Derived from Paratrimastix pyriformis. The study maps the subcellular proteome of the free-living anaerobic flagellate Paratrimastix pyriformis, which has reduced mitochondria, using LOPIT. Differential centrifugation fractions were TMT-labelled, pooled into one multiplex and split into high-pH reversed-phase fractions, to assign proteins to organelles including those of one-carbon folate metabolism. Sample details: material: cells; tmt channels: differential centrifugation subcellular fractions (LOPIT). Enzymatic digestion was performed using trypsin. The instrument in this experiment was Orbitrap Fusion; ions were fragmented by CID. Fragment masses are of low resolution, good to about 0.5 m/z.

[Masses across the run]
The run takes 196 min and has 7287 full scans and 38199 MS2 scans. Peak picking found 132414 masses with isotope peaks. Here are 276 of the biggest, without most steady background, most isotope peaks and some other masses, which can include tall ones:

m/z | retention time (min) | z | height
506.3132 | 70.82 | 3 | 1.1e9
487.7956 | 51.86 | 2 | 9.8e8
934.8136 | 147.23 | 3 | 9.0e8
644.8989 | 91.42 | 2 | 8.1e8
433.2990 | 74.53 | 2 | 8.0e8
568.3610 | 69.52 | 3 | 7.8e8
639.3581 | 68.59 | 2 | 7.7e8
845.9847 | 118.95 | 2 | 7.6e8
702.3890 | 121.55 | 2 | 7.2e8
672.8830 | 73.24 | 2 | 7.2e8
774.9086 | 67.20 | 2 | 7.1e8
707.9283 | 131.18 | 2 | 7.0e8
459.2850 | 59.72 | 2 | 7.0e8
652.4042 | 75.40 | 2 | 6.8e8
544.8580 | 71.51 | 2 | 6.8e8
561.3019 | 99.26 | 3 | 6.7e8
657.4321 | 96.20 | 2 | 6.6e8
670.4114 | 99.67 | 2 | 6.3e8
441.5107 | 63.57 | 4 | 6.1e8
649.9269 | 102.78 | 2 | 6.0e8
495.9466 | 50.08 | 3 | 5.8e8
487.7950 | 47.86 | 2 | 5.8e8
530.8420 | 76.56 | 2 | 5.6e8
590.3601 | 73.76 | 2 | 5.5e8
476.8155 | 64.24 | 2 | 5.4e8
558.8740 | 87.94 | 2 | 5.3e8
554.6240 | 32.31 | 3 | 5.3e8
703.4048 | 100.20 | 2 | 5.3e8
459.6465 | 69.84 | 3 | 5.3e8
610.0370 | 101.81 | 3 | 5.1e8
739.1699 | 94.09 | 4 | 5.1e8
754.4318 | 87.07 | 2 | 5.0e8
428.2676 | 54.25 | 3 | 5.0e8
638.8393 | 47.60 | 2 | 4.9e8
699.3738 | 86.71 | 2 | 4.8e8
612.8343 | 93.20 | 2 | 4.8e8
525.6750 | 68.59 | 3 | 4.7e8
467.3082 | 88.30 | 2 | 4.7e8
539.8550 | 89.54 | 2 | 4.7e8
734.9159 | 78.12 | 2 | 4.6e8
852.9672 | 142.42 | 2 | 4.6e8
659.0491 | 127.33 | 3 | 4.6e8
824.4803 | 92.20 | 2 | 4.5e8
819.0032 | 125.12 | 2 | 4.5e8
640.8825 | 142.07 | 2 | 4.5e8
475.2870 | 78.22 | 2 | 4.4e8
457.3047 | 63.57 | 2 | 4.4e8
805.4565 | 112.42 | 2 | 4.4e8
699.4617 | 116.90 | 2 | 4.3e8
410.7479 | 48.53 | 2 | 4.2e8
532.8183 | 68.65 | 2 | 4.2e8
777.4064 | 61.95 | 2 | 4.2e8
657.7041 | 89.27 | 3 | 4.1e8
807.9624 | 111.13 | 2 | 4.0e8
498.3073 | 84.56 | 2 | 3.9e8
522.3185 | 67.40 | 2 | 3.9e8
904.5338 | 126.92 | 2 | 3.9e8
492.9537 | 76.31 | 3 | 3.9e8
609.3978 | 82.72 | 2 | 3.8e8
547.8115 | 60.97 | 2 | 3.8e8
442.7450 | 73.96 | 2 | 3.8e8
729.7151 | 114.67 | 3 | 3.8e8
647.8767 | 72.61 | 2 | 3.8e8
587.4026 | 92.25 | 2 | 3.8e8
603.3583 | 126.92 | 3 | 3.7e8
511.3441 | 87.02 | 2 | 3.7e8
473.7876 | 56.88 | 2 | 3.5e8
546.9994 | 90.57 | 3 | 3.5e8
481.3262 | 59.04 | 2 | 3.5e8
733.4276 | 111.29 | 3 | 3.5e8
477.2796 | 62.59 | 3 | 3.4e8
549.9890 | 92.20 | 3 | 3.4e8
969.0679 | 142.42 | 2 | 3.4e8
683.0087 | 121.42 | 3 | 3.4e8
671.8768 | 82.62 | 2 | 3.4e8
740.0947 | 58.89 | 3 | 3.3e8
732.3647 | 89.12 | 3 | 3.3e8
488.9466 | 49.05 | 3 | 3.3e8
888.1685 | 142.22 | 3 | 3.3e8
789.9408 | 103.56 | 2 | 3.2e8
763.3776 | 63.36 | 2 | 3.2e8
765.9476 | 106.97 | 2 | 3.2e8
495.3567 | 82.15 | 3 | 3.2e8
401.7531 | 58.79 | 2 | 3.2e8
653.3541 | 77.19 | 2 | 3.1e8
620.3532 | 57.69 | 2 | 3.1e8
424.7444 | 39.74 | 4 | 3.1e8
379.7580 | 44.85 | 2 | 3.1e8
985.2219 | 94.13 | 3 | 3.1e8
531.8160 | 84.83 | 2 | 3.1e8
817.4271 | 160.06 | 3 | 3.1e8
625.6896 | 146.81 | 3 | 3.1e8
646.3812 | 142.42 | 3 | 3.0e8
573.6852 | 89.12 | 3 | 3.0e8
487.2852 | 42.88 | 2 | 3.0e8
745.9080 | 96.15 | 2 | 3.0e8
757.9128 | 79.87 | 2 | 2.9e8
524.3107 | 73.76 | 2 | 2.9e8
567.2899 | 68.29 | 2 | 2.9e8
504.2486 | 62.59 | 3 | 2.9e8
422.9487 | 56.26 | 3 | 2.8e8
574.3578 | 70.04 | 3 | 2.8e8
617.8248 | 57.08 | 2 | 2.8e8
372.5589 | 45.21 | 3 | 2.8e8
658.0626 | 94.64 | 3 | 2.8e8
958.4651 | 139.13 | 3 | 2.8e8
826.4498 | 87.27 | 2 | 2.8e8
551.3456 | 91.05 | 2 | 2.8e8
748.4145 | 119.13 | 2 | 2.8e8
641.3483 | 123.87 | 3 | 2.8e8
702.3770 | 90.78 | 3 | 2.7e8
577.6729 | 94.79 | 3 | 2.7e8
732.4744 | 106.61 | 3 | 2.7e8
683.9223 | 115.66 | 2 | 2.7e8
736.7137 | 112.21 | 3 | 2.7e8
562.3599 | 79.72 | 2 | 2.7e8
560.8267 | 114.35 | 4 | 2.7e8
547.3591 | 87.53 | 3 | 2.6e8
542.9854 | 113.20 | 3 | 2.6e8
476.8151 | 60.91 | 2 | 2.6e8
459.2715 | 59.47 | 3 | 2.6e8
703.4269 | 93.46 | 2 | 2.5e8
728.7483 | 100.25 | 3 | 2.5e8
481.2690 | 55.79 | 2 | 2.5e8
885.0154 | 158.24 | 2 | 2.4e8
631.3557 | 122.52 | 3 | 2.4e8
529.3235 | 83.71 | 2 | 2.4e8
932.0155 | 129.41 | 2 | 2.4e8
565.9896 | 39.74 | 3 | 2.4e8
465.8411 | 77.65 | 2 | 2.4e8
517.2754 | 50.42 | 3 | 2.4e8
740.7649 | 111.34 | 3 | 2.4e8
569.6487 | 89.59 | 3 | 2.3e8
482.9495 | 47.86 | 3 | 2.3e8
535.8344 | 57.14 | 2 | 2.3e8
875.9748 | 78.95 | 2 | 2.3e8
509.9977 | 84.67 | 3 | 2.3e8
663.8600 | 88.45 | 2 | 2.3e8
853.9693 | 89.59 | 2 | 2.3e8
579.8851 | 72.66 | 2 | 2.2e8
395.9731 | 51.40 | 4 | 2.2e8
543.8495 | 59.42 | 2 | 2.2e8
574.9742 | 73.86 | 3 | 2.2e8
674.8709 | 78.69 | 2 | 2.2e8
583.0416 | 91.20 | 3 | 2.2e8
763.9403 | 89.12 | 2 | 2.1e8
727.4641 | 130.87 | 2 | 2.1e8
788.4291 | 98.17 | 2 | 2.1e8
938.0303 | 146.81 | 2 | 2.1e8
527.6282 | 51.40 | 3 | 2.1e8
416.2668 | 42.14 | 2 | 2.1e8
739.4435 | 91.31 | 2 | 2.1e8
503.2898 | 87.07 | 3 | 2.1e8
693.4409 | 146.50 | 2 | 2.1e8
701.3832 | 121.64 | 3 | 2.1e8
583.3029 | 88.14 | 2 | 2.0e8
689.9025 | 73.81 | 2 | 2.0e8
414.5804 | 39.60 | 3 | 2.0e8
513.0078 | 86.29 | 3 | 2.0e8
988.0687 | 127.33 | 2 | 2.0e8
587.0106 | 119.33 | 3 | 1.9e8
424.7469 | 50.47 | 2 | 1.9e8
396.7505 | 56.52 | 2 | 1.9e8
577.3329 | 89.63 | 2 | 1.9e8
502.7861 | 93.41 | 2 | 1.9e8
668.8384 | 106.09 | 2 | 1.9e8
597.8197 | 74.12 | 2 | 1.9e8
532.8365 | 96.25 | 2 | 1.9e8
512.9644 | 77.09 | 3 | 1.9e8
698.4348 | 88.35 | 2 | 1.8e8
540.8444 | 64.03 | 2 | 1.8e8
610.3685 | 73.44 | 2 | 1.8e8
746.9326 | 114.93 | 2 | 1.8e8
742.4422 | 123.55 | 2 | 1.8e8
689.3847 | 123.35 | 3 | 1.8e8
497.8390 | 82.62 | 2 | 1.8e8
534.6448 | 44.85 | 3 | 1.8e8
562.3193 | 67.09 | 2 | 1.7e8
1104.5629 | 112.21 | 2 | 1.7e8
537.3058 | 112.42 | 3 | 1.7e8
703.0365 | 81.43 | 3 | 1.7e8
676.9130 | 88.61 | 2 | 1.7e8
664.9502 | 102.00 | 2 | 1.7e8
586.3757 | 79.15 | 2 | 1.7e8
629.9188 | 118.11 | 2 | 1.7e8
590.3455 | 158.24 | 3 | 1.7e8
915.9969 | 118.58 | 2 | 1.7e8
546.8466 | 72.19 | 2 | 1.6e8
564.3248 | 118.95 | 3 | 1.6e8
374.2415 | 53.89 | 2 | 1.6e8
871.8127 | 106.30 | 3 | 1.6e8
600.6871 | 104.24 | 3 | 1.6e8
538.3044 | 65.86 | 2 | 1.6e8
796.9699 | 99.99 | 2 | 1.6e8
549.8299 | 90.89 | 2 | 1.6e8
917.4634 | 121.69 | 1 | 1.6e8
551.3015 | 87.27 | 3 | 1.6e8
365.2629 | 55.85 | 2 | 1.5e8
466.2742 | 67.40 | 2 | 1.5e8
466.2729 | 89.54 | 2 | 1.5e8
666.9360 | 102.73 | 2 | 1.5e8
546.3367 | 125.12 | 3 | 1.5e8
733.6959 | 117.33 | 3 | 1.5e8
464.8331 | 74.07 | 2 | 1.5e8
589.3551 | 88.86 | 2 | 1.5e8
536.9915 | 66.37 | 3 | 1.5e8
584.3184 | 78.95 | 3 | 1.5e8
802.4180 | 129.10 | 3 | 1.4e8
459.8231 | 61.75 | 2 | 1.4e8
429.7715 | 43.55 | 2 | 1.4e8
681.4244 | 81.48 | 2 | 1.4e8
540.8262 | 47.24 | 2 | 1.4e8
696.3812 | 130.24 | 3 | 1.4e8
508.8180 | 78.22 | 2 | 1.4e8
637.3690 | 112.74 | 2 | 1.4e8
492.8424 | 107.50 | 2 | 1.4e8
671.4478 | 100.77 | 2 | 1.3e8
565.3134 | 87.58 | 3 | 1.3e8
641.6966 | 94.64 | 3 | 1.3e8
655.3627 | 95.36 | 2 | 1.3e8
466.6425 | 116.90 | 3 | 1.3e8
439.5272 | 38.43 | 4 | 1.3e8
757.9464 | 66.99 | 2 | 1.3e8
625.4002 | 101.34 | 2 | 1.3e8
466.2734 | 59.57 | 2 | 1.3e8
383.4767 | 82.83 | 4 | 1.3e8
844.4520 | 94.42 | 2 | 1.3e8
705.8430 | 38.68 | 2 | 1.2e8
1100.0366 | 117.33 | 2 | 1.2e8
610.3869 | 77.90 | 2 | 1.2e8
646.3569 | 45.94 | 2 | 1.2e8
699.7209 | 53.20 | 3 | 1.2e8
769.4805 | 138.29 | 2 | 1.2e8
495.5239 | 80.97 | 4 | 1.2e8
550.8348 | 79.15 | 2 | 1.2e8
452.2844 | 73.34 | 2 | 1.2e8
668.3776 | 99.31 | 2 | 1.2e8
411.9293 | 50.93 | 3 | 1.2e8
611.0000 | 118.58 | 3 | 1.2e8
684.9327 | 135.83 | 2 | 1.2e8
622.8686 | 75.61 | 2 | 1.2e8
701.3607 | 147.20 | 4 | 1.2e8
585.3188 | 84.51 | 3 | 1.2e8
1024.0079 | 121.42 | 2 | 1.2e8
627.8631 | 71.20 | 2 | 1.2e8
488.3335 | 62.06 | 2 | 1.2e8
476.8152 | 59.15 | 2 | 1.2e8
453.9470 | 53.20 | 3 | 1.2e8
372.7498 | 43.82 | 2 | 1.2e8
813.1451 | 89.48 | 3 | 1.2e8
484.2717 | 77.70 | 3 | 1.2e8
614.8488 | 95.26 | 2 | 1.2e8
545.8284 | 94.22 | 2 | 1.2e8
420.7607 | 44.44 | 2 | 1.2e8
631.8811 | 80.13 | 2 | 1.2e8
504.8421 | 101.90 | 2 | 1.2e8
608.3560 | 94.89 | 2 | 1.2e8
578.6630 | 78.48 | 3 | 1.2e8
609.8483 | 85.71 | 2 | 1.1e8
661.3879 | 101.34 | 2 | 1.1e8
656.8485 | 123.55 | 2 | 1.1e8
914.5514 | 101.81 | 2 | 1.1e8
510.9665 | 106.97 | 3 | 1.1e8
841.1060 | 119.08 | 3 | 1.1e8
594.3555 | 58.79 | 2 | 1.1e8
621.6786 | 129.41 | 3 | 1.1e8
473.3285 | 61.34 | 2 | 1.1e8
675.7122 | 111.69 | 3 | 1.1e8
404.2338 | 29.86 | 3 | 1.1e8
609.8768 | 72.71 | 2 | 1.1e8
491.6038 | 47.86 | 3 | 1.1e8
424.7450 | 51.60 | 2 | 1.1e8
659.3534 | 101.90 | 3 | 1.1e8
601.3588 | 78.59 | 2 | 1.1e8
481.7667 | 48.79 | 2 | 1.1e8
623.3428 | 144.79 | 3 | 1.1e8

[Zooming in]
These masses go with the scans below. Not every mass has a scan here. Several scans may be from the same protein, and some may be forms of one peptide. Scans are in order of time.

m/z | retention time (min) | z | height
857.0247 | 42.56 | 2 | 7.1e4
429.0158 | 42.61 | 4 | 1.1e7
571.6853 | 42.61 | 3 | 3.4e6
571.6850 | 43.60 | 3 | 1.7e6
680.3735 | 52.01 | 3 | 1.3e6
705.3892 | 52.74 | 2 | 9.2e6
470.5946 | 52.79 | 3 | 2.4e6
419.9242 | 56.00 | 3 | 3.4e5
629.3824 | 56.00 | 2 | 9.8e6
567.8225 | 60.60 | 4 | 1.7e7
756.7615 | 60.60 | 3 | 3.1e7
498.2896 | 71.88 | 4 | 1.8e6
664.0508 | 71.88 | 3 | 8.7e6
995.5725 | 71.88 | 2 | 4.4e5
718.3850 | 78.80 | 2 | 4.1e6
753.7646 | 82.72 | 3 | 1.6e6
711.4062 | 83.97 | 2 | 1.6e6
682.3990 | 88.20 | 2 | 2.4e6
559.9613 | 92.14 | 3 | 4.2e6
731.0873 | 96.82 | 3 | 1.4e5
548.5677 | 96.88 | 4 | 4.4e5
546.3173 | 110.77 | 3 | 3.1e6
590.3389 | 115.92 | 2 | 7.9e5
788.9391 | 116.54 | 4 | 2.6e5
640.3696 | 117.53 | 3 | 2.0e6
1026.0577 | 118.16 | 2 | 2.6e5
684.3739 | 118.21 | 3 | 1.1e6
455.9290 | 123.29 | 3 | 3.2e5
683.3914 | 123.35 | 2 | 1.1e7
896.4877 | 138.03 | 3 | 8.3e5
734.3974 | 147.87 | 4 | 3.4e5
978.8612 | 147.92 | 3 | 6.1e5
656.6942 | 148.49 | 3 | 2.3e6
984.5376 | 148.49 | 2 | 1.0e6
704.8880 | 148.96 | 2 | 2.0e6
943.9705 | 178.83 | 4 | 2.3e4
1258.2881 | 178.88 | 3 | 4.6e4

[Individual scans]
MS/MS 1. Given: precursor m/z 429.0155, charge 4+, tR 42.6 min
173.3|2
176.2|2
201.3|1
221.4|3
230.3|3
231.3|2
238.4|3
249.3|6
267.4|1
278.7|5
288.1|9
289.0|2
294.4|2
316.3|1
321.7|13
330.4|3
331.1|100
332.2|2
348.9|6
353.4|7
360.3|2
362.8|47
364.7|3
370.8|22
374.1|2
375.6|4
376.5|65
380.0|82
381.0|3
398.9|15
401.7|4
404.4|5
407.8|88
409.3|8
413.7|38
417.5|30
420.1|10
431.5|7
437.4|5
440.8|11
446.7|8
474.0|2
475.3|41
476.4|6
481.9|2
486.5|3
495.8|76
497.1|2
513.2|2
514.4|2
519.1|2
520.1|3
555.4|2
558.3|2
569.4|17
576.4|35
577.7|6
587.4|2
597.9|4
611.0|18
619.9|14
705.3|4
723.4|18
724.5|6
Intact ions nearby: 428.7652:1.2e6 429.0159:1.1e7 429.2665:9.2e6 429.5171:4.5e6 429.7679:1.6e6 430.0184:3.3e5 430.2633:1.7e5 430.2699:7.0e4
Interpretation: [TMT6plex]-K[TMT6plex]HHEFTVK[TMT6plex] [confident, 99%]
Source protein: 40S ribosomal protein S6 (PAPYR_10162, A0ABQ8UC79)
Fragment assignments: 331.1 -> b4(3+), 376.5 -> y7(3+) or y1, 380.0 -> b5(3+), 413.7 -> b6(3+), 446.7 -> b7(3+), 475.3 -> y2, 476.4 -> y2 13C, 495.8 -> b4(2+) or y6(2+), 569.4 -> b5(2+), 576.4 -> y3, 611.0 -> b6-18(2+), 619.9 -> b6(2+), 723.4 -> y4

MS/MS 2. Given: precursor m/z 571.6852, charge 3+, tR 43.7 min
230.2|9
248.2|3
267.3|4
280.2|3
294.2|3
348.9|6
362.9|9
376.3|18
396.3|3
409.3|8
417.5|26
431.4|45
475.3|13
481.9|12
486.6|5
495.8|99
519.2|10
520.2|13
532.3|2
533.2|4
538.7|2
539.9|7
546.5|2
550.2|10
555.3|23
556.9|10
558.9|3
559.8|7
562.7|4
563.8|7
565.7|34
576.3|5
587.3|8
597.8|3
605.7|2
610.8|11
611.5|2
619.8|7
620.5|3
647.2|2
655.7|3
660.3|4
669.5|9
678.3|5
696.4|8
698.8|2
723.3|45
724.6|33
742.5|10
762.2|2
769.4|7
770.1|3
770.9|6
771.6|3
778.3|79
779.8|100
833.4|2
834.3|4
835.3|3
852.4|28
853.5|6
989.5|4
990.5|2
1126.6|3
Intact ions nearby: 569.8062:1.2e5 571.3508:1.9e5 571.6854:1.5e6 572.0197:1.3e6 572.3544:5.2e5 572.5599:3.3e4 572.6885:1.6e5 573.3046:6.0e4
Same neutral mass as scan 1, in a different charge state. Shared peaks include scan 1's b6(2+), y2, y3 and y4.
Interpretation: [TMT6plex]-K[TMT6plex]HHEFTVK[TMT6plex] [confident, 99%]
Source protein: 40S ribosomal protein S6 (PAPYR_10162, A0ABQ8UC79)
Fragment assignments: 294.2 -> b1(2+), 376.3 -> y1, 431.4 -> b3(2+), 475.3 -> y2, 495.8 -> b4(2+) or y6(2+), 563.8 -> y7(2+), 565.7 -> precursor-18(3+), 576.3 -> y3, 587.3 -> b1, 610.8 -> b6-18(2+), 619.8 -> b6(2+), 669.5 -> b7(2+), 696.4 -> a2, 723.3 -> y4, 724.6 -> b2, 852.4 -> y5, 853.5 -> y5 13C, 989.5 -> y6, 1126.6 -> y7

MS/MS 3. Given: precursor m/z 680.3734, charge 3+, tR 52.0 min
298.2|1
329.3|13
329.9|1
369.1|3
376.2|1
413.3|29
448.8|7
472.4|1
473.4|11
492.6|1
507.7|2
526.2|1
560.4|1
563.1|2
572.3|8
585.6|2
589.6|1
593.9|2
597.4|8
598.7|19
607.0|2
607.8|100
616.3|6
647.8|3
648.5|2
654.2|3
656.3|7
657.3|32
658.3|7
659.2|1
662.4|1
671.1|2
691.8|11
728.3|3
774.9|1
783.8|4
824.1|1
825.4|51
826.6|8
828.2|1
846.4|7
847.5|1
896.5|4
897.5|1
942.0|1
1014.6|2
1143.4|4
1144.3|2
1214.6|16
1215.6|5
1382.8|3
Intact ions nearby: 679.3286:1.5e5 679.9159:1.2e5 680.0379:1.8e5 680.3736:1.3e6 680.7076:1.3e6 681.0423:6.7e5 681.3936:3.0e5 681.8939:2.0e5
Interpretation: K[TMT6plex]EEETPAEAPAPSPK[TMT6plex] [fairly confident, 95%]
Source protein: C2H2-type domain-containing protein (PAPYR_4384, A0ABQ8UMF1)
Fragment assignments: 329.3 -> y4(2+), 413.3 -> y6(2+), 448.8 -> y7(2+), 473.4 -> y2, 572.3 -> b8(2+), 597.4 -> y10(2+), 598.7 -> b9-18(2+), 607.8 -> b9(2+), 616.3 -> b3, 656.3 -> b10(2+), 657.3 -> y4, 658.3 -> y4 13C, 691.8 -> b11(2+), 783.8 -> b13(2+), 825.4 -> y6, 826.6 -> y6 13C, 846.4 -> b5, 847.5 -> b5 13C, 896.5 -> y7, 897.5 -> y7 13C, 1143.4 -> b8, 1144.3 -> b8 13C, 1214.6 -> b9, 1215.6 -> b9 13C, 1382.8 -> b11

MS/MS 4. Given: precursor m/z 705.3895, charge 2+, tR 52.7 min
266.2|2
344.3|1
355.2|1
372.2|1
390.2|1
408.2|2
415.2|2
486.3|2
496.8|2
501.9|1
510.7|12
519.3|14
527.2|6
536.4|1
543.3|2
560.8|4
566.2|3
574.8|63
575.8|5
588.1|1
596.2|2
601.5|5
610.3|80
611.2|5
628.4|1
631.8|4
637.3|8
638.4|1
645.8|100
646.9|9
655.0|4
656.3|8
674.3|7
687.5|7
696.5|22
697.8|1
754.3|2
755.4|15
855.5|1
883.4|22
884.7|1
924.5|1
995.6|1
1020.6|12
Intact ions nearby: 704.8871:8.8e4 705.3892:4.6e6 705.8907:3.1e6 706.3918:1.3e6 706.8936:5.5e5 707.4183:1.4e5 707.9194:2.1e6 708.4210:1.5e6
Interpretation: [TMT6plex]-NAAGLVQHQAAT [confident, 99%]
Source protein: C2H2-type domain-containing protein (PAPYR_4384, A0ABQ8UMF1)
Fragment assignments: 486.3 -> b3, 510.7 -> b8(2+), 527.2 -> y5, 574.8 -> b9(2+), 610.3 -> b10(2+), 637.3 -> y6-18, 645.8 -> b11(2+), 656.3 -> b5, 696.5 -> precursor-18(2+), 755.4 -> b6, 883.4 -> b7, 1020.6 -> b8

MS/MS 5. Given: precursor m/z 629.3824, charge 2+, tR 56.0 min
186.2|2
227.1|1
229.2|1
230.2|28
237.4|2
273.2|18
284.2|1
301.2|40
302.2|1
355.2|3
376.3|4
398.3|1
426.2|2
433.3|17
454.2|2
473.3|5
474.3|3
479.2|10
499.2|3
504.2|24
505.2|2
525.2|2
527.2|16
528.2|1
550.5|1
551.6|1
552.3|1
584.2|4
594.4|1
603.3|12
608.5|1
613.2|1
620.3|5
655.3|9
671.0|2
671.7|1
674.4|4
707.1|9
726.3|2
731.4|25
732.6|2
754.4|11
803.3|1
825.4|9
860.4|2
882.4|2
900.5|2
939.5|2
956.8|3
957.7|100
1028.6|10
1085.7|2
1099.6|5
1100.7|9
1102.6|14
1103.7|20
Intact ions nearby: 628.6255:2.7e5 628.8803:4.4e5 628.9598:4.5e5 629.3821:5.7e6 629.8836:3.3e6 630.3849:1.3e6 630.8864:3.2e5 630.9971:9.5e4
Interpretation: [TMT6plex]-APEGAVAGK[TMT6plex] [confident, 99%]
Source protein: C2H2-type domain-containing protein (PAPYR_4384, A0ABQ8UMF1)
Fragment assignments: 273.2 -> a1, 301.2 -> b1, 376.3 -> y1, 433.3 -> y2, 479.2 -> y8(2+), 499.2 -> a3, 504.2 -> y3, 505.2 -> y3 13C, 527.2 -> b3, 528.2 -> b3 13C, 584.2 -> b4, 603.3 -> y4, 620.3 -> precursor-18(2+), 655.3 -> b5, 674.4 -> y5, 731.4 -> y6, 754.4 -> b6, 825.4 -> b7, 860.4 -> y7, 882.4 -> b8, 957.7 -> y8

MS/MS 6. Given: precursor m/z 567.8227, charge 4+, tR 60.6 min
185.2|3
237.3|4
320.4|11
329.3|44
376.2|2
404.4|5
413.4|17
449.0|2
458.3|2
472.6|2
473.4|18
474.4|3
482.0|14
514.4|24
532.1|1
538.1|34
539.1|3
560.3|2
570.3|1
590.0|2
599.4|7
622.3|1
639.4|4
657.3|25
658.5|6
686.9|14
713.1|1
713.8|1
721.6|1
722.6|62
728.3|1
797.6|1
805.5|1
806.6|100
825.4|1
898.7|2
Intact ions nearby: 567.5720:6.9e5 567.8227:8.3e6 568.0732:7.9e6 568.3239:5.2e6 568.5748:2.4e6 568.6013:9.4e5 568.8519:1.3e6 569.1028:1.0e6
Compared with scan 3, the neutral mass is about 229.16 Da heavier. Recurring here: that scan's y2, y4, y4(2+) and y6(2+). Moved by the same mass, divided by the ion's charge: scan 3's b8(2+) to 686.9, b9(2+) to 722.6, b11(2+) to 806.6, b13(2+) to 898.7.
Interpretation: [TMT6plex]-K[TMT6plex]EEETPAEAPAPSPK[TMT6plex] [confident, 99%]
Source protein: C2H2-type domain-containing protein (PAPYR_4384, A0ABQ8UMF1)
Fragment assignments: 237.3 -> y2(2+), 320.4 -> y4-18(2+), 329.3 -> y4(2+), 376.2 -> y1, 413.4 -> y6(2+), 473.4 -> y2, 474.4 -> y2 13C, 560.3 -> y3, 657.3 -> y4, 658.5 -> y4 13C, 686.9 -> b8(2+), 722.6 -> b9(2+), 806.6 -> b11(2+), 898.7 -> b13(2+)

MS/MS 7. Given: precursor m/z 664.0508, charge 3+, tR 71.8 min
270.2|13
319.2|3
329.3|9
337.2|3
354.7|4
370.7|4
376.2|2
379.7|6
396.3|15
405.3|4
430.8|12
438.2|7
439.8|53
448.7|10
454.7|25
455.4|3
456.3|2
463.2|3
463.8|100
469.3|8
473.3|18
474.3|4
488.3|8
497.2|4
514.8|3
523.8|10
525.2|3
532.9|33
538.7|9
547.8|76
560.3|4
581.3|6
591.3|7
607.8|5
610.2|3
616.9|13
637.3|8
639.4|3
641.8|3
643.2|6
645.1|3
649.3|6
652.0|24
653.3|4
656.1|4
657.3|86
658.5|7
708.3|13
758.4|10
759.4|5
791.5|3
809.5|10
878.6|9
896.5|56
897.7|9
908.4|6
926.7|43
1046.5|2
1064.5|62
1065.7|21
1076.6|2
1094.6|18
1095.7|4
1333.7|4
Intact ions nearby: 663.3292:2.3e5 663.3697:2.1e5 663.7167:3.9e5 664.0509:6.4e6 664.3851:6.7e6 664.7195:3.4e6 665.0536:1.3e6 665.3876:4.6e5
Interpretation: [TMT6plex]-APAPAATSPAPATPSPK[TMT6plex] [confident, 99%]
Source protein: C2H2-type domain-containing protein (PAPYR_4384, A0ABQ8UMF1)
Fragment assignments: 329.3 -> y4(2+), 376.2 -> y1, 379.7 -> y5(2+), 439.8 -> b8-18(2+), 448.7 -> b8(2+), 463.8 -> y7(2+), 469.3 -> b3, 473.3 -> y2, 474.3 -> y2 13C, 488.3 -> b9-18(2+), 497.2 -> b9(2+), 523.8 -> b10-18(2+), 532.9 -> b10(2+), 538.7 -> y9-18(2+), 547.8 -> y9(2+), 560.3 -> y3, 581.3 -> b11(2+), 591.3 -> y10(2+), 607.8 -> b12-18(2+), 616.9 -> b12(2+), 637.3 -> b5, 639.4 -> y4-18, 641.8 -> y11(2+), 657.3 -> y4, 658.5 -> y4 13C, 708.3 -> b6, 758.4 -> y5, 791.5 -> b7-18, 809.5 -> b7, 896.5 -> b8, 908.4 -> y7-18, 926.7 -> y7, 1046.5 -> b10-18, 1064.5 -> b10, 1065.7 -> b10 13C, 1094.6 -> y9, 1095.7 -> y9 13C, 1333.7 -> b13

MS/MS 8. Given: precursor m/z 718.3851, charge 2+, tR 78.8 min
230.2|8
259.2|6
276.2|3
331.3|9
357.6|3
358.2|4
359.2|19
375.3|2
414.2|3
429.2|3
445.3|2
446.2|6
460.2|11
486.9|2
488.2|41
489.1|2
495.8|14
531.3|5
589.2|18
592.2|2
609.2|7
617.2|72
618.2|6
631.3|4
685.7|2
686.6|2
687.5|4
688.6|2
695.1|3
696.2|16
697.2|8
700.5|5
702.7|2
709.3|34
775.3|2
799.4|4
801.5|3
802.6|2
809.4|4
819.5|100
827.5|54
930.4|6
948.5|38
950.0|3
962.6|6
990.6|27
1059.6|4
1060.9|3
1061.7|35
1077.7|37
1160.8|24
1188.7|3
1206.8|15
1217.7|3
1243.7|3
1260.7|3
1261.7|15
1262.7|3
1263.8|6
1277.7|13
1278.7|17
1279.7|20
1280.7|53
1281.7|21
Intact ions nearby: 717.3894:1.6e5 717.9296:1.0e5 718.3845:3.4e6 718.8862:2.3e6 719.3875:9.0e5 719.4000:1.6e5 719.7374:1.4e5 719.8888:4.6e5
Interpretation: [TMT6plex]-EEEPLYAVTR [confident, 99%]
Source protein: Tryptophanyl-tRNA synthetase (PAPYR_6245, A0ABQ8UFU8)
Fragment assignments: 259.2 -> y2-17, 276.2 -> y2, 331.3 -> a1, 358.2 -> y3-17, 359.2 -> b1, 375.3 -> y3, 429.2 -> y4-17, 446.2 -> y4, 460.2 -> a2, 488.2 -> b2, 489.1 -> b2 13C, 589.2 -> a3, 617.2 -> b3, 618.2 -> b3 13C, 696.2 -> b4-18, 697.2 -> b4-18 13C, 709.3 -> precursor-18(2+), 801.5 -> y7-18, 809.4 -> b5-18, 819.5 -> y7, 827.5 -> b5, 930.4 -> y8-18, 948.5 -> y8, 962.6 -> a6, 990.6 -> b6, 1059.6 -> y9-18, 1061.7 -> b7, 1077.7 -> y9, 1160.8 -> b8, 1243.7 -> b9-18, 1261.7 -> b9, 1262.7 -> b9 13C

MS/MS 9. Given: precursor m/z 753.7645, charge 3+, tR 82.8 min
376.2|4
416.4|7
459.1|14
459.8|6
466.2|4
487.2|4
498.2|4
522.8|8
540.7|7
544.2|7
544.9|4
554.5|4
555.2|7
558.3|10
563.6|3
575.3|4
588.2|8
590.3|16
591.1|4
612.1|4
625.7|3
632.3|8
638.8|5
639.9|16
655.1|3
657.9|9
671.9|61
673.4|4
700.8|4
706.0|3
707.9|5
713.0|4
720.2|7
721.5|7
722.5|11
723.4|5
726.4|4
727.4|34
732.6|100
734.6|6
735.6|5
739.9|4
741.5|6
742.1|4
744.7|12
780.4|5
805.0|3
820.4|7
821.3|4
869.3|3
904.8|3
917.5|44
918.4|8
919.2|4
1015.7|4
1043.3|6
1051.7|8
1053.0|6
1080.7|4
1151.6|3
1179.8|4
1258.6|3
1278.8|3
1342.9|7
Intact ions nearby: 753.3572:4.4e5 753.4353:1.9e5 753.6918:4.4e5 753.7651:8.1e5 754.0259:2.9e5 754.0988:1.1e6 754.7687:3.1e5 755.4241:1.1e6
Interpretation: [TMT6plex]-M[Oxidation]K[TMT6plex]FNIAYPSTGAQK[TMT6plex] [confident, 99%]
Source protein: 40S ribosomal protein S6 (PAPYR_10162, A0ABQ8UC79)
Fragment assignments: 376.2 -> y1, 459.1 -> y7(2+), 558.3 -> y3-17, 575.3 -> y3, 590.3 -> b6(2+), 632.3 -> y4, 671.9 -> b7(2+), 734.6 -> b2, 820.4 -> y6, 821.3 -> y6 13C, 917.5 -> y7, 918.4 -> y7 13C, 1151.6 -> y9, 1179.8 -> b6, 1342.9 -> b7

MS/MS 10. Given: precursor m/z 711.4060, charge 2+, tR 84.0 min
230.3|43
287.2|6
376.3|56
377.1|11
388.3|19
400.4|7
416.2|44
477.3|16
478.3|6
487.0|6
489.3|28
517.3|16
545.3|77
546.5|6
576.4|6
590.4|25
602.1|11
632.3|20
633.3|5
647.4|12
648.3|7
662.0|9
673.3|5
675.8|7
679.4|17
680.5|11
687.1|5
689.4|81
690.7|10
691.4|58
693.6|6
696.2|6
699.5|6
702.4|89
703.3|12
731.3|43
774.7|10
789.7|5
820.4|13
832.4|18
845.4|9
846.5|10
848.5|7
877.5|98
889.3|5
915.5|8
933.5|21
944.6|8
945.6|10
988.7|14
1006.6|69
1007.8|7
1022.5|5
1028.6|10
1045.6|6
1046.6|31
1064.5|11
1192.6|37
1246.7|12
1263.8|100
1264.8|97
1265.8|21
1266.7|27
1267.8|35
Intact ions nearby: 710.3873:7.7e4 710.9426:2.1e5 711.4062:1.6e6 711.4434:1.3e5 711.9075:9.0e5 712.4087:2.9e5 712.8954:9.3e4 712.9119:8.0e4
Interpretation: [TMT6plex]-WEGETTLK[TMT6plex] [confident, 99%]
Source protein: Uncharacterized protein (PAPYR_3595, A0ABQ8UP40)
Fragment assignments: 376.3 -> y1, 377.1 -> y1 13C, 388.3 -> a1, 416.2 -> b1, 489.3 -> y2, 517.3 -> a2, 545.3 -> b2, 590.4 -> y3, 673.3 -> y4-18, 691.4 -> y4, 702.4 -> precursor-18(2+), 731.3 -> b4, 820.4 -> y5, 832.4 -> b5, 877.5 -> y6, 915.5 -> b6-18, 933.5 -> b6, 1006.6 -> y7, 1007.8 -> y7 13C, 1028.6 -> b7-18, 1046.6 -> b7

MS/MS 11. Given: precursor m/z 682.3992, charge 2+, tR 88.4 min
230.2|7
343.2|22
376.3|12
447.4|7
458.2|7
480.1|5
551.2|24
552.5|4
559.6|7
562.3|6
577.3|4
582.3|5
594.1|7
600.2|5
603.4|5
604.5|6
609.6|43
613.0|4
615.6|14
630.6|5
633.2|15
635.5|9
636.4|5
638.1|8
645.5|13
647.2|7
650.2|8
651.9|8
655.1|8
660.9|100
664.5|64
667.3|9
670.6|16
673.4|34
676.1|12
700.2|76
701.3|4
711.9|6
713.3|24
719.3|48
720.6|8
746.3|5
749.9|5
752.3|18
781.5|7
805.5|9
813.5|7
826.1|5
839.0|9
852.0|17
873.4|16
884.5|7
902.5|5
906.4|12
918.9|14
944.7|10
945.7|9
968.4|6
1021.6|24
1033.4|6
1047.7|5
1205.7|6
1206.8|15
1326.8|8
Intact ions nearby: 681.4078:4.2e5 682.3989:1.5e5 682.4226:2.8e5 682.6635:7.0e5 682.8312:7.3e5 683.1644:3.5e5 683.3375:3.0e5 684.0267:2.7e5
Interpretation: [TMT6plex]-HILAELDPAR [fairly confident, 85%]
Source protein: Tryptophanyl-tRNA synthetase (PAPYR_6245, A0ABQ8UFU8)
Fragment assignments: 343.2 -> y3, 458.2 -> y4, 480.1 -> b2, 664.5 -> b4, 673.4 -> precursor-18(2+), 700.2 -> y6, 701.3 -> y6 13C, 884.5 -> y8, 906.4 -> b6, 1021.6 -> b7

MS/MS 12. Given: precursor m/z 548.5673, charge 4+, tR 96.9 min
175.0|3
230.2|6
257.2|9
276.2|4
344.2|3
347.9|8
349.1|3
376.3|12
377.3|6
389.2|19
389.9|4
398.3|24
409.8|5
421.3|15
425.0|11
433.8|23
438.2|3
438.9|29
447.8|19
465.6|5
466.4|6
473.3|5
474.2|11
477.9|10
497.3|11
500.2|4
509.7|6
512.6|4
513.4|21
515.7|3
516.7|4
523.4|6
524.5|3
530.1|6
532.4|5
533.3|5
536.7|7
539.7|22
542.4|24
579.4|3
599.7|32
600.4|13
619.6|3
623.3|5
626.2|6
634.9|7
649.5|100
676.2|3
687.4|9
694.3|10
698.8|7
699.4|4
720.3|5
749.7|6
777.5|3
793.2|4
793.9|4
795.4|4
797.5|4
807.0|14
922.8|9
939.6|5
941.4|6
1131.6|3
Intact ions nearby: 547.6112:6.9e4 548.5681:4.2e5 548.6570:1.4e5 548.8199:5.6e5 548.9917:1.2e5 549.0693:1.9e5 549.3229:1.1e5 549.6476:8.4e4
Interpretation: [TMT6plex]-HVLDTVVDELPRDPK[TMT6plex] [confident, 99%]
Source protein: Lysosomal alpha-mannosidase (PAPYR_630, A0ABQ8UYI2)
Fragment assignments: 376.3 -> y1, 398.3 -> b5(2+), 421.3 -> y5(2+), 438.2 -> a2, 447.8 -> b6(2+), 473.3 -> y2, 477.9 -> y6(2+), 497.3 -> b7(2+), 542.4 -> y7(2+), 579.4 -> b3, 599.7 -> y8(2+), 619.6 -> b9(2+), 649.5 -> y9(2+), 694.3 -> b4, 749.7 -> y11(2+), 777.5 -> b5-18, 795.4 -> b5, 807.0 -> y12(2+)

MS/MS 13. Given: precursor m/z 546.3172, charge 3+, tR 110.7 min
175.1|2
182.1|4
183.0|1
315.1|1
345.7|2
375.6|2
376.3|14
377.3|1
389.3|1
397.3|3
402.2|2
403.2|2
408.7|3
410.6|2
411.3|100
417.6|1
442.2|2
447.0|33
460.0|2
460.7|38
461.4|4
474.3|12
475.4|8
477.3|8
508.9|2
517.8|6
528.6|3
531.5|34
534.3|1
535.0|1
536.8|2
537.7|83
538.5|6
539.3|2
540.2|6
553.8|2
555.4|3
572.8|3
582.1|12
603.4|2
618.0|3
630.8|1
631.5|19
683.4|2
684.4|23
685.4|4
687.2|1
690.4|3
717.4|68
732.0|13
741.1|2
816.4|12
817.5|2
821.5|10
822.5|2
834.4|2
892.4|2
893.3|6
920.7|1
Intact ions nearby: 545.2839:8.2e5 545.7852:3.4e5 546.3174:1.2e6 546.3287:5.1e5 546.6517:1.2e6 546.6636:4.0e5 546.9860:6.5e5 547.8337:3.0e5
Interpretation: [TMT6plex]-LVIEHVWGAIDR [confident, 99%]
Source protein: Tryptophanyl-tRNA synthetase (PAPYR_6245, A0ABQ8UFU8)
Fragment assignments: 175.1 -> y1, 408.7 -> y7(2+), 411.3 -> b5(2+), 442.2 -> b2, 460.7 -> b6(2+), 474.3 -> y4, 477.3 -> y8(2+), 531.5 -> y5, 555.4 -> b3, 582.1 -> b8(2+), 618.0 -> b9(2+), 684.4 -> b4, 685.4 -> b4 13C, 717.4 -> y6, 732.0 -> b11(2+), 816.4 -> y7, 817.5 -> y7 13C, 821.5 -> b5, 822.5 -> b5 13C

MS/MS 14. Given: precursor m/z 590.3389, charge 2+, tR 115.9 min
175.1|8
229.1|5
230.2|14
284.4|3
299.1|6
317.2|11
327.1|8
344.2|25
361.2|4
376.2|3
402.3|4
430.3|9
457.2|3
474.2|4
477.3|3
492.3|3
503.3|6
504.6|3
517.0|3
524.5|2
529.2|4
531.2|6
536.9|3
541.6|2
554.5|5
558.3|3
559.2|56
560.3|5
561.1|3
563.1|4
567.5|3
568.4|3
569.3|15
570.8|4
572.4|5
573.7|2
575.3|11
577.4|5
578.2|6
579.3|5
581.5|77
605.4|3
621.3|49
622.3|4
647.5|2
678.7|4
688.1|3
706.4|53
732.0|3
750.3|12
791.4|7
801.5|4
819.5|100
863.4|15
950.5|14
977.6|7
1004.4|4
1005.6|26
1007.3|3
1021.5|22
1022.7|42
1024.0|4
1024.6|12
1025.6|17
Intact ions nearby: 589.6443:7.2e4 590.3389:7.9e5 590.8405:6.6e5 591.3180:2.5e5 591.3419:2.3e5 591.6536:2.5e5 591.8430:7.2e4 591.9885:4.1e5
Interpretation: [TMT6plex]-SLEFIWR [confident, 99%]
Source protein: Lysosomal alpha-mannosidase (PAPYR_630, A0ABQ8UYI2)
Fragment assignments: 175.1 -> y1, 317.2 -> b1, 344.2 -> y2-17, 361.2 -> y2, 402.3 -> a2, 430.3 -> b2, 457.2 -> y3-17, 474.2 -> y3, 531.2 -> a3, 559.2 -> b3, 560.3 -> b3 13C, 581.5 -> precursor-18(2+), 621.3 -> y4, 622.3 -> y4 13C, 706.4 -> b4, 750.3 -> y5, 791.4 -> a5, 801.5 -> b5-18, 819.5 -> b5, 863.4 -> y6, 1005.6 -> b6

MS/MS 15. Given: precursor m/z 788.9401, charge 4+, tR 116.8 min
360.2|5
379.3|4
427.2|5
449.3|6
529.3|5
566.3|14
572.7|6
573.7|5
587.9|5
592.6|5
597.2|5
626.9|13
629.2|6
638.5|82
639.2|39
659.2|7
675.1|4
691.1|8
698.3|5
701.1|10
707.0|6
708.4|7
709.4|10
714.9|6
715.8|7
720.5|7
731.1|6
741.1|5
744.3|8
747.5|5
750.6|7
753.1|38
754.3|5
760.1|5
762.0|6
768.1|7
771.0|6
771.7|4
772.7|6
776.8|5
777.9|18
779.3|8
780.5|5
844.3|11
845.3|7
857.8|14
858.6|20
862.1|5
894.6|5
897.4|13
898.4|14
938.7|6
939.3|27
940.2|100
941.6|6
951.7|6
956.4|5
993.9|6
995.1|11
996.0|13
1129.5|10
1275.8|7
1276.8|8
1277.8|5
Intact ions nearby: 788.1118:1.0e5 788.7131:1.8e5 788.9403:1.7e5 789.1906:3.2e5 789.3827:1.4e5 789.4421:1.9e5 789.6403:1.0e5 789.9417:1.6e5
Interpretation: unidentified

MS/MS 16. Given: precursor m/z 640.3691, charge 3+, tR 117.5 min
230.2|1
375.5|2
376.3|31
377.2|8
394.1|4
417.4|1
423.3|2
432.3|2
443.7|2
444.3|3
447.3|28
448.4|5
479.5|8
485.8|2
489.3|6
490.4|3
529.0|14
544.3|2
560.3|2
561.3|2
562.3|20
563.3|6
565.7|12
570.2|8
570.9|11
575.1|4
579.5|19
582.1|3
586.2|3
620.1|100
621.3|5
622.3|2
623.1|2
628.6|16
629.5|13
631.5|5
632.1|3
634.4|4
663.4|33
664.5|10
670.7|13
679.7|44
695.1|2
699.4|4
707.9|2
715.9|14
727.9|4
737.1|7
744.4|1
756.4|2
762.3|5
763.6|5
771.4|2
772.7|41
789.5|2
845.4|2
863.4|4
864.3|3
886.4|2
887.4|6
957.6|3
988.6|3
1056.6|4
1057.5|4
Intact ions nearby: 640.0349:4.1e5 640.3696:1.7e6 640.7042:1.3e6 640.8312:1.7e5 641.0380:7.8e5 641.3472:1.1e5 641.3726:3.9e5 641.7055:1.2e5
Interpretation: [TMT6plex]-LTMPVDAVTVTDAK[TMT6plex] [confident, 99%]
Source protein: Lysosomal alpha-mannosidase (PAPYR_630, A0ABQ8UYI2)
Fragment assignments: 376.3 -> y1, 377.2 -> y1 13C, 432.3 -> y6(2+), 444.3 -> b2, 447.3 -> y2, 448.4 -> y2 13C, 479.5 -> b7(2+), 529.0 -> b8(2+), 562.3 -> y3, 563.3 -> y3 13C, 565.7 -> y9-18(2+), 570.2 -> b9-18(2+), 579.5 -> b9(2+), 620.1 -> b10-18(2+), 628.6 -> b10(2+), 634.4 -> precursor-18(3+), 663.4 -> y4, 664.5 -> y4 13C, 670.7 -> b11-18(2+), 679.7 -> b11(2+), 727.9 -> b12-18(2+), 737.1 -> b12(2+), 762.3 -> y5, 772.7 -> b13(2+), 863.4 -> y6, 957.6 -> b7, 1056.6 -> b8

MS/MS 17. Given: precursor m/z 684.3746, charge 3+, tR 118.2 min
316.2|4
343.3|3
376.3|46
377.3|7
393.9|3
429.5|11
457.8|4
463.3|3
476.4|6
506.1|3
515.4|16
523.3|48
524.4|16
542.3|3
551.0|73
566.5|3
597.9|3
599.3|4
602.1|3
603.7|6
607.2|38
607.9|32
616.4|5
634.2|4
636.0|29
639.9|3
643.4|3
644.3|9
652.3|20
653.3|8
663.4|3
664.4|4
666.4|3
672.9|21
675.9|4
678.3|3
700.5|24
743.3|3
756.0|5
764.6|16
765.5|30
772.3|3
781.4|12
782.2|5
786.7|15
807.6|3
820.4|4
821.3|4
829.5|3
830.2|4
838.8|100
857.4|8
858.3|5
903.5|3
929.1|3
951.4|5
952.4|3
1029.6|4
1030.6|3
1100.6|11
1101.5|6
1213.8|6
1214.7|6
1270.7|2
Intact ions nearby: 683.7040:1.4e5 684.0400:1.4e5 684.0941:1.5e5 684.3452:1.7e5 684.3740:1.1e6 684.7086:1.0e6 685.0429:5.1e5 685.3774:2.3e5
Interpretation: [TMT6plex]-ISNEIAGDALGEEFK[TMT6plex] [confident, 99%]
Source protein: 40S ribosomal protein S6 (PAPYR_10162, A0ABQ8UC79)
Fragment assignments: 343.3 -> b1, 376.3 -> y1, 377.3 -> y1 13C, 429.5 -> b6(2+), 457.8 -> b7(2+), 515.4 -> b8(2+), 523.3 -> y2, 524.4 -> y2 13C, 551.0 -> b9(2+), 597.9 -> y9(2+), 607.2 -> b10(2+), 636.0 -> b11(2+), 652.3 -> y3, 653.3 -> y3 13C, 700.5 -> b12(2+), 781.4 -> y4, 782.2 -> y4 13C, 786.7 -> b5, 820.4 -> y5-18, 838.8 -> b14(2+), 857.4 -> b6, 858.3 -> b6 13C, 951.4 -> y6, 952.4 -> y6 13C, 1029.6 -> b8, 1030.6 -> b8 13C, 1100.6 -> b9, 1101.5 -> b9 13C, 1213.8 -> b10, 1270.7 -> b11

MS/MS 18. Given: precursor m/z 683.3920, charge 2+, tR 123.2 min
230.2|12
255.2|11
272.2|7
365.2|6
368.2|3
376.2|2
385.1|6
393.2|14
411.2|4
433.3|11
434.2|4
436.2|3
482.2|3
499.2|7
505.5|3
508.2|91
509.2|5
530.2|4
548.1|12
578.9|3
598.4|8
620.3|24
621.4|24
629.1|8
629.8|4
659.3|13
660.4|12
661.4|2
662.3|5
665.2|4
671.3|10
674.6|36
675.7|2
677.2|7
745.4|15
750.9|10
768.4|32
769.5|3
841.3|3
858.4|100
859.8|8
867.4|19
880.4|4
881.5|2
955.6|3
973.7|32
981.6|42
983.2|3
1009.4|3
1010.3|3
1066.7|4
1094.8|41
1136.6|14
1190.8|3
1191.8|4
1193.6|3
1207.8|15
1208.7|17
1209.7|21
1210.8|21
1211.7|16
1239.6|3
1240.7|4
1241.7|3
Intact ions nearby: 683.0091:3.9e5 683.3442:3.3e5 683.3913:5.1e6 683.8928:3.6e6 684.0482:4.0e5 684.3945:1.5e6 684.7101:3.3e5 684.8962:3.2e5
Interpretation: [TMT6plex]-YDLFVNLPR [confident, 99%]
Source protein: Septum-promoting GTP-binding protein 1 (PAPYR_1248, A0ABQ8UVF3)
Fragment assignments: 255.2 -> y2-17, 272.2 -> y2, 365.2 -> a1, 368.2 -> y3-17, 385.1 -> y3, 393.2 -> b1, 499.2 -> y4, 508.2 -> b2, 509.2 -> b2 13C, 598.4 -> y5, 621.4 -> b3, 674.6 -> precursor-18(2+), 745.4 -> y6, 768.4 -> b4, 769.5 -> b4 13C, 858.4 -> y7, 867.4 -> b5, 955.6 -> y8-18, 973.7 -> y8, 981.6 -> b6, 1066.7 -> a7

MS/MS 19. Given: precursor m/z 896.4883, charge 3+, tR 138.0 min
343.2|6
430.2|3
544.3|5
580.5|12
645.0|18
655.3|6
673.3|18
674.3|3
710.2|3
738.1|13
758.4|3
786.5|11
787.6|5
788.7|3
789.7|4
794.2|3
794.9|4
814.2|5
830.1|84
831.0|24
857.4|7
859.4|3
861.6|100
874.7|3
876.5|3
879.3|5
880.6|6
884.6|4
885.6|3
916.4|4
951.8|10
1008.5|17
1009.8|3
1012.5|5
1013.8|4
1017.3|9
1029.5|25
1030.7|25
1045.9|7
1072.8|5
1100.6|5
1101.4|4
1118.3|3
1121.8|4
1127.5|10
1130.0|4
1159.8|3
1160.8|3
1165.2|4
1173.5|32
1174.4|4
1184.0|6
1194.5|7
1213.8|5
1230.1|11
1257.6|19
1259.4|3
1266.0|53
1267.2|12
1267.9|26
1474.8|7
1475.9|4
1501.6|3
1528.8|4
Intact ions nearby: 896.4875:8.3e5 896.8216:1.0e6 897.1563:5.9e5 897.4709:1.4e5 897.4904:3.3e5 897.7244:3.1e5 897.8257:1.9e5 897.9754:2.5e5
Compared with scan 17, this peptide measures about 636.34 Da heavier. Shared peaks include scan 17's b1, b5, b6, b8, b9 and b10. Moved by the same mass: that scan's y2 to 1159.8 (y7 here).
Interpretation: [TMT6plex]-ISNEIAGDALGEEFK[TMT6plex]GYIFR [confident, 99%]
Source protein: 40S ribosomal protein S6 (PAPYR_10162, A0ABQ8UC79)
Fragment assignments: 343.2 -> b1, 430.2 -> b2, 544.3 -> b3, 580.5 -> y7(2+), 645.0 -> y8(2+), 655.3 -> y5, 673.3 -> b4, 674.3 -> b4 13C, 738.1 -> y10(2+), 758.4 -> a5, 786.5 -> b5, 787.6 -> b5 13C, 830.1 -> y12(2+), 857.4 -> b6, 951.8 -> y15(2+), 1017.3 -> b15(2+), 1029.5 -> b8, 1072.8 -> y17(2+), 1100.6 -> b9, 1101.4 -> b9 13C, 1127.5 -> b17(2+), 1159.8 -> y7, 1173.5 -> y19(2+), 1213.8 -> b10, 1257.6 -> b19(2+), 1474.8 -> y10, 1475.9 -> y10 13C, 1528.8 -> b13

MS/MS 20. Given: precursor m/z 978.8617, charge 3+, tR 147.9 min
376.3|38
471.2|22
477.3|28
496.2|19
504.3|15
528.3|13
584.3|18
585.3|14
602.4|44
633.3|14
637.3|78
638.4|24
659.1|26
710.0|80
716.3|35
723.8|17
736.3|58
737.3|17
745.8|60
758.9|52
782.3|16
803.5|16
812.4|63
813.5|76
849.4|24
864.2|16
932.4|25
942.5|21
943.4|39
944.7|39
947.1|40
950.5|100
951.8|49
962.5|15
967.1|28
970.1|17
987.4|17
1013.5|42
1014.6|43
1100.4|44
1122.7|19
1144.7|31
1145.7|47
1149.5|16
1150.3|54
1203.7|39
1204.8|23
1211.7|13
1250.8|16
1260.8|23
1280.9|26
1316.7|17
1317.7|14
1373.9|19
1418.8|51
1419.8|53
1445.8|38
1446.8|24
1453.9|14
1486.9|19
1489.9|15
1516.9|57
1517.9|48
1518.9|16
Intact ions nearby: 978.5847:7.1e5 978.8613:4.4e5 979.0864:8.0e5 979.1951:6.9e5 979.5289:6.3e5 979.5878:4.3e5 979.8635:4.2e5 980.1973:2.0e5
Interpretation: [TMT6plex]-AAC[Carbamidomethyl]AISFPGVIEAPAQC[Carbamidomethyl]LIVC[Carbamidomethyl]TK[TMT6plex] [confident, 99%]
Source protein: Tryptophanyl-tRNA synthetase (PAPYR_6245, A0ABQ8UFU8)
Fragment assignments: 376.3 -> y1, 477.3 -> y2, 504.3 -> a3, 637.3 -> y3, 638.4 -> y3 13C, 659.1 -> b11(2+), 710.0 -> y10(2+), 716.3 -> b5, 723.8 -> b12(2+), 736.3 -> y4, 737.3 -> y4 13C, 745.8 -> y11(2+), 758.9 -> b13(2+), 803.5 -> b6, 849.4 -> y5, 932.4 -> b7-18, 944.7 -> y15(2+), 950.5 -> b7, 962.5 -> y6, 987.4 -> b17(2+), 1100.4 -> b19(2+), 1122.7 -> y7, 1149.5 -> b20(2+), 1203.7 -> b10, 1204.8 -> b10 13C, 1250.8 -> y8, 1316.7 -> b11, 1418.8 -> y10, 1419.8 -> y10 13C, 1445.8 -> b12, 1446.8 -> b12 13C, 1489.9 -> y11, 1516.9 -> b13, 1517.9 -> b13 13C

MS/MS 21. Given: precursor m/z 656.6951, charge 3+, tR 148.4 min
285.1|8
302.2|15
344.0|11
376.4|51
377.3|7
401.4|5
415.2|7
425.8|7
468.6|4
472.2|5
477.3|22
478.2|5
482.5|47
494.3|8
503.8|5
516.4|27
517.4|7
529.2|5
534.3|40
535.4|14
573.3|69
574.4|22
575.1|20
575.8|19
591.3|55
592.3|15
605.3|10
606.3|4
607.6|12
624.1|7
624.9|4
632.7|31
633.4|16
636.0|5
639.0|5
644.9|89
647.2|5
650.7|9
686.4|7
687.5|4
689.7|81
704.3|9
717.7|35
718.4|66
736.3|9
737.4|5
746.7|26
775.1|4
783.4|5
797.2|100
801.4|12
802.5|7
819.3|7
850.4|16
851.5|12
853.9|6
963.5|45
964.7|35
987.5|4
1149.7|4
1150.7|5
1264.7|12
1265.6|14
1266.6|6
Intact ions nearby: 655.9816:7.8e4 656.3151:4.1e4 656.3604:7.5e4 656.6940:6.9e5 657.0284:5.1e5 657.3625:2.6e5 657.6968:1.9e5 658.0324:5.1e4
Interpretation: [TMT6plex]-EFVMNIWDLGGTK[TMT6plex] [confident, 99%]
Source protein: Septum-promoting GTP-binding protein 1 (PAPYR_1248, A0ABQ8UVF3)
Fragment assignments: 376.4 -> y1, 377.3 -> y1 13C, 477.3 -> y2, 482.5 -> b6(2+), 494.3 -> y7-18(2+), 516.4 -> y3-18, 517.4 -> y3-18 13C, 534.3 -> y3, 535.4 -> y3 13C, 573.3 -> y4-18, 575.8 -> b7(2+), 591.3 -> y4, 592.3 -> y4 13C, 605.3 -> b3, 606.3 -> b3 13C, 632.7 -> b8(2+), 650.7 -> precursor-18(3+), 686.4 -> y5-18, 689.7 -> b9(2+), 704.3 -> y5, 717.7 -> b10(2+), 736.3 -> b4, 746.7 -> b11(2+), 797.2 -> b12(2+), 801.4 -> y6-18, 819.3 -> y6, 850.4 -> b5, 963.5 -> b6, 987.5 -> y7-18, 1264.7 -> b8

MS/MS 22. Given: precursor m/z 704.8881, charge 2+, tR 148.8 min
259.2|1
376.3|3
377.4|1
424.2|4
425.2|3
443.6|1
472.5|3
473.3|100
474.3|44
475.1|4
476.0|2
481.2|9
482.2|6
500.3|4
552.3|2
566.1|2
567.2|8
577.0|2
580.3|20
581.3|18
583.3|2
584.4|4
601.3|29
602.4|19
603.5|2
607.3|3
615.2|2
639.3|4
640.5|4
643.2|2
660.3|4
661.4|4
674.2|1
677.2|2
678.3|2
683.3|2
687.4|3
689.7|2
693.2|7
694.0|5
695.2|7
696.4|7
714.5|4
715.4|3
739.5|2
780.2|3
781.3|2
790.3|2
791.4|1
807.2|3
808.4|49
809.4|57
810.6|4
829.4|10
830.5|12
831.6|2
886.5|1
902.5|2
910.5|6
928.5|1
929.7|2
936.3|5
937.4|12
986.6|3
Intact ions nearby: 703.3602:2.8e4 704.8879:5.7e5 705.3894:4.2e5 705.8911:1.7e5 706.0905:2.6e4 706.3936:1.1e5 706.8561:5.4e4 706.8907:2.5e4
Interpretation: [Acetyl]-SFFGVDIQPK[TMT6plex] [confident, 99%]
Source protein: C2H2-type domain-containing protein (PAPYR_4384, A0ABQ8UMF1)
Fragment assignments: 376.3 -> y1, 424.2 -> b3, 473.3 -> y2, 474.3 -> y2 13C, 481.2 -> b4, 567.2 -> y8(2+), 580.3 -> b5, 584.4 -> y3-17, 601.3 -> y3, 640.5 -> y9(2+), 695.2 -> b6, 714.5 -> y4, 808.4 -> b7, 829.4 -> y5, 910.5 -> y6-18, 936.3 -> b8

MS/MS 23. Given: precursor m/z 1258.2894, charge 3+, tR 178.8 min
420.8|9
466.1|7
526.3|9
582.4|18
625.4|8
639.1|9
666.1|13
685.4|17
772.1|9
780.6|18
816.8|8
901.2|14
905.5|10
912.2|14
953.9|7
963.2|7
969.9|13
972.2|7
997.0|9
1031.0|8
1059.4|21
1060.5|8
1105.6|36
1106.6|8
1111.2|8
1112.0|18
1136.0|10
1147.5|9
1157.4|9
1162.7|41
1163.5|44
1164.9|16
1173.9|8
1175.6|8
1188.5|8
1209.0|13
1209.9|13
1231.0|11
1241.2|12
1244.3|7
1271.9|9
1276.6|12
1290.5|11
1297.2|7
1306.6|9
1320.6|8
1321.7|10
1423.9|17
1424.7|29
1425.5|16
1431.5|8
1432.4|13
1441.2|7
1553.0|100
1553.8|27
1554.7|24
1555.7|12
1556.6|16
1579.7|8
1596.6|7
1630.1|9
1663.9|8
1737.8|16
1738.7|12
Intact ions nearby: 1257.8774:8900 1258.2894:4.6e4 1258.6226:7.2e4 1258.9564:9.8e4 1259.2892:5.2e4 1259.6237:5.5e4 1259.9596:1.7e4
Interpretation: [TMT6plex]-VEQVSLDYLFEPGEELVM[Oxidation]EASGPNDISISGFR [fairly confident, 90%]
Source protein: C2H2-type domain-containing protein (PAPYR_4384, A0ABQ8UMF1)
Fragment assignments: 466.1 -> y4, 625.4 -> y12(2+), 685.4 -> b4, 969.9 -> y18(2+), 1105.6 -> y10, 1106.6 -> y10 13C, 1111.2 -> y21(2+), 1162.7 -> y11 or b18(2+), 1163.5 -> b8, 1175.6 -> y22(2+), 1276.6 -> b9, 1306.6 -> b21(2+), 1320.6 -> y13, 1423.9 -> b10, 1553.0 -> b11, 1553.8 -> b11 13C, 1579.7 -> y15-17, 1596.6 -> y15

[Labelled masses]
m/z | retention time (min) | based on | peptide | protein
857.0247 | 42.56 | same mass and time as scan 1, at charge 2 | [TMT6plex]-K[TMT6plex]HHEFTVK[TMT6plex] | 40S ribosomal protein S6 (A0ABQ8UC79)
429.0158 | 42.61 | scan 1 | [TMT6plex]-K[TMT6plex]HHEFTVK[TMT6plex] | 40S ribosomal protein S6 (A0ABQ8UC79)
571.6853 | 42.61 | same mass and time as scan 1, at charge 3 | [TMT6plex]-K[TMT6plex]HHEFTVK[TMT6plex] | 40S ribosomal protein S6 (A0ABQ8UC79)
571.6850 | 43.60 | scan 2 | [TMT6plex]-K[TMT6plex]HHEFTVK[TMT6plex] | 40S ribosomal protein S6 (A0ABQ8UC79)
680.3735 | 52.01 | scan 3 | K[TMT6plex]EEETPAEAPAPSPK[TMT6plex] | C2H2-type domain-containing protein (A0ABQ8UMF1)
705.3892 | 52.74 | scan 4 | [TMT6plex]-NAAGLVQHQAAT | C2H2-type domain-containing protein (A0ABQ8UMF1)
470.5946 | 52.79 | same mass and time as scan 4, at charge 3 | [TMT6plex]-NAAGLVQHQAAT | C2H2-type domain-containing protein (A0ABQ8UMF1)
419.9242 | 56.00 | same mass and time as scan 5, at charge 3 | [TMT6plex]-APEGAVAGK[TMT6plex] | C2H2-type domain-containing protein (A0ABQ8UMF1)
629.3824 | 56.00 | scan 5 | [TMT6plex]-APEGAVAGK[TMT6plex] | C2H2-type domain-containing protein (A0ABQ8UMF1)
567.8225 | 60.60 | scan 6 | [TMT6plex]-K[TMT6plex]EEETPAEAPAPSPK[TMT6plex] | C2H2-type domain-containing protein (A0ABQ8UMF1)
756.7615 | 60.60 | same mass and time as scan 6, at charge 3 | [TMT6plex]-K[TMT6plex]EEETPAEAPAPSPK[TMT6plex] | C2H2-type domain-containing protein (A0ABQ8UMF1)
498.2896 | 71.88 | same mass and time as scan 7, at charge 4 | [TMT6plex]-APAPAATSPAPATPSPK[TMT6plex] | C2H2-type domain-containing protein (A0ABQ8UMF1)
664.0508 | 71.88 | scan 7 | [TMT6plex]-APAPAATSPAPATPSPK[TMT6plex] | C2H2-type domain-containing protein (A0ABQ8UMF1)
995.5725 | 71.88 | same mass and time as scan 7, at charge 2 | [TMT6plex]-APAPAATSPAPATPSPK[TMT6plex] | C2H2-type domain-containing protein (A0ABQ8UMF1)
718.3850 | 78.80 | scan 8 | [TMT6plex]-EEEPLYAVTR | Tryptophanyl-tRNA synthetase (A0ABQ8UFU8)
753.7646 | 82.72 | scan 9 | [TMT6plex]-M[Oxidation]K[TMT6plex]FNIAYPSTGAQK[TMT6plex] | 40S ribosomal protein S6 (A0ABQ8UC79)
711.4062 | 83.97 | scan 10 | [TMT6plex]-WEGETTLK[TMT6plex] | Uncharacterized protein (A0ABQ8UP40)
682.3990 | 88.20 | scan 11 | [TMT6plex]-HILAELDPAR | Tryptophanyl-tRNA synthetase (A0ABQ8UFU8)
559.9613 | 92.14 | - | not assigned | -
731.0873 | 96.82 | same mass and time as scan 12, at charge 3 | [TMT6plex]-HVLDTVVDELPRDPK[TMT6plex] | Lysosomal alpha-mannosidase (A0ABQ8UYI2)
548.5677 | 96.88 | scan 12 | [TMT6plex]-HVLDTVVDELPRDPK[TMT6plex] | Lysosomal alpha-mannosidase (A0ABQ8UYI2)
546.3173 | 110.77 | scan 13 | [TMT6plex]-LVIEHVWGAIDR | Tryptophanyl-tRNA synthetase (A0ABQ8UFU8)
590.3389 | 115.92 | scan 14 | [TMT6plex]-SLEFIWR | Lysosomal alpha-mannosidase (A0ABQ8UYI2)
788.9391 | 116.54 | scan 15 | not assigned | -
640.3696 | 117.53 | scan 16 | [TMT6plex]-LTMPVDAVTVTDAK[TMT6plex] | Lysosomal alpha-mannosidase (A0ABQ8UYI2)
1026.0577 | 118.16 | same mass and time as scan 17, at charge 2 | [TMT6plex]-ISNEIAGDALGEEFK[TMT6plex] | 40S ribosomal protein S6 (A0ABQ8UC79)
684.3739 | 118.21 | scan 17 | [TMT6plex]-ISNEIAGDALGEEFK[TMT6plex] | 40S ribosomal protein S6 (A0ABQ8UC79)
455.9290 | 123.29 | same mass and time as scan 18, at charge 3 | [TMT6plex]-YDLFVNLPR | Septum-promoting GTP-binding protein 1 (A0ABQ8UVF3)
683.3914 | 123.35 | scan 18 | [TMT6plex]-YDLFVNLPR | Septum-promoting GTP-binding protein 1 (A0ABQ8UVF3)
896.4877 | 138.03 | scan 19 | [TMT6plex]-ISNEIAGDALGEEFK[TMT6plex]GYIFR | 40S ribosomal protein S6 (A0ABQ8UC79)
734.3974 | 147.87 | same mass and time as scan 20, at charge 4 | [TMT6plex]-AAC[Carbamidomethyl]AISFPGVIEAPAQC[Carbamidomethyl]LIVC[Carbamidomethyl]TK[TMT6plex] | Tryptophanyl-tRNA synthetase (A0ABQ8UFU8)
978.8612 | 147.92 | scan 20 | [TMT6plex]-AAC[Carbamidomethyl]AISFPGVIEAPAQC[Carbamidomethyl]LIVC[Carbamidomethyl]TK[TMT6plex] | Tryptophanyl-tRNA synthetase (A0ABQ8UFU8)
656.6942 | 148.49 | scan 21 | [TMT6plex]-EFVMNIWDLGGTK[TMT6plex] | Septum-promoting GTP-binding protein 1 (A0ABQ8UVF3)
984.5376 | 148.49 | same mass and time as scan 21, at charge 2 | [TMT6plex]-EFVMNIWDLGGTK[TMT6plex] | Septum-promoting GTP-binding protein 1 (A0ABQ8UVF3)
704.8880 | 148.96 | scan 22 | [Acetyl]-SFFGVDIQPK[TMT6plex] | C2H2-type domain-containing protein (A0ABQ8UMF1)
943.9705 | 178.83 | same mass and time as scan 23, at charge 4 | [TMT6plex]-VEQVSLDYLFEPGEELVM[Oxidation]EASGPNDISISGFR | C2H2-type domain-containing protein (A0ABQ8UMF1)
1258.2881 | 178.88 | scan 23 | [TMT6plex]-VEQVSLDYLFEPGEELVM[Oxidation]EASGPNDISISGFR | C2H2-type domain-containing protein (A0ABQ8UMF1)

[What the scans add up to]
- Scans 1, 2, 9, 17 and 19: 4 peptides of 40S ribosomal protein S6 (PAPYR_10162, A0ABQ8UC79). These scans cover residues 1-14, 32-51 and 184-191 of its 234 residues.
- Scans 3, 4, 5, 6, 7, 22 and 23: 6 peptides of C2H2-type domain-containing protein (PAPYR_4384, A0ABQ8UMF1). These scans cover residues 2-11, 63-94, 176-187, 211-219, 225-239 and 247-263 of its 297 residues.
- Scans 8, 11, 13 and 20: 4 peptides of Tryptophanyl-tRNA synthetase (PAPYR_6245, A0ABQ8UFU8). These scans cover residues 100-109, 157-189 and 324-335 of its 364 residues.
- Scans 12, 14 and 16: 3 peptides of Lysosomal alpha-mannosidase (PAPYR_630, A0ABQ8UYI2). These scans cover residues 78-92, 211-217 and 474-487 of its 1001 residues.
- Scans 18 and 21: 2 peptides of Septum-promoting GTP-binding protein 1 (PAPYR_1248, A0ABQ8UVF3). These scans cover residues 55-67 and 121-129 of its 907 residues.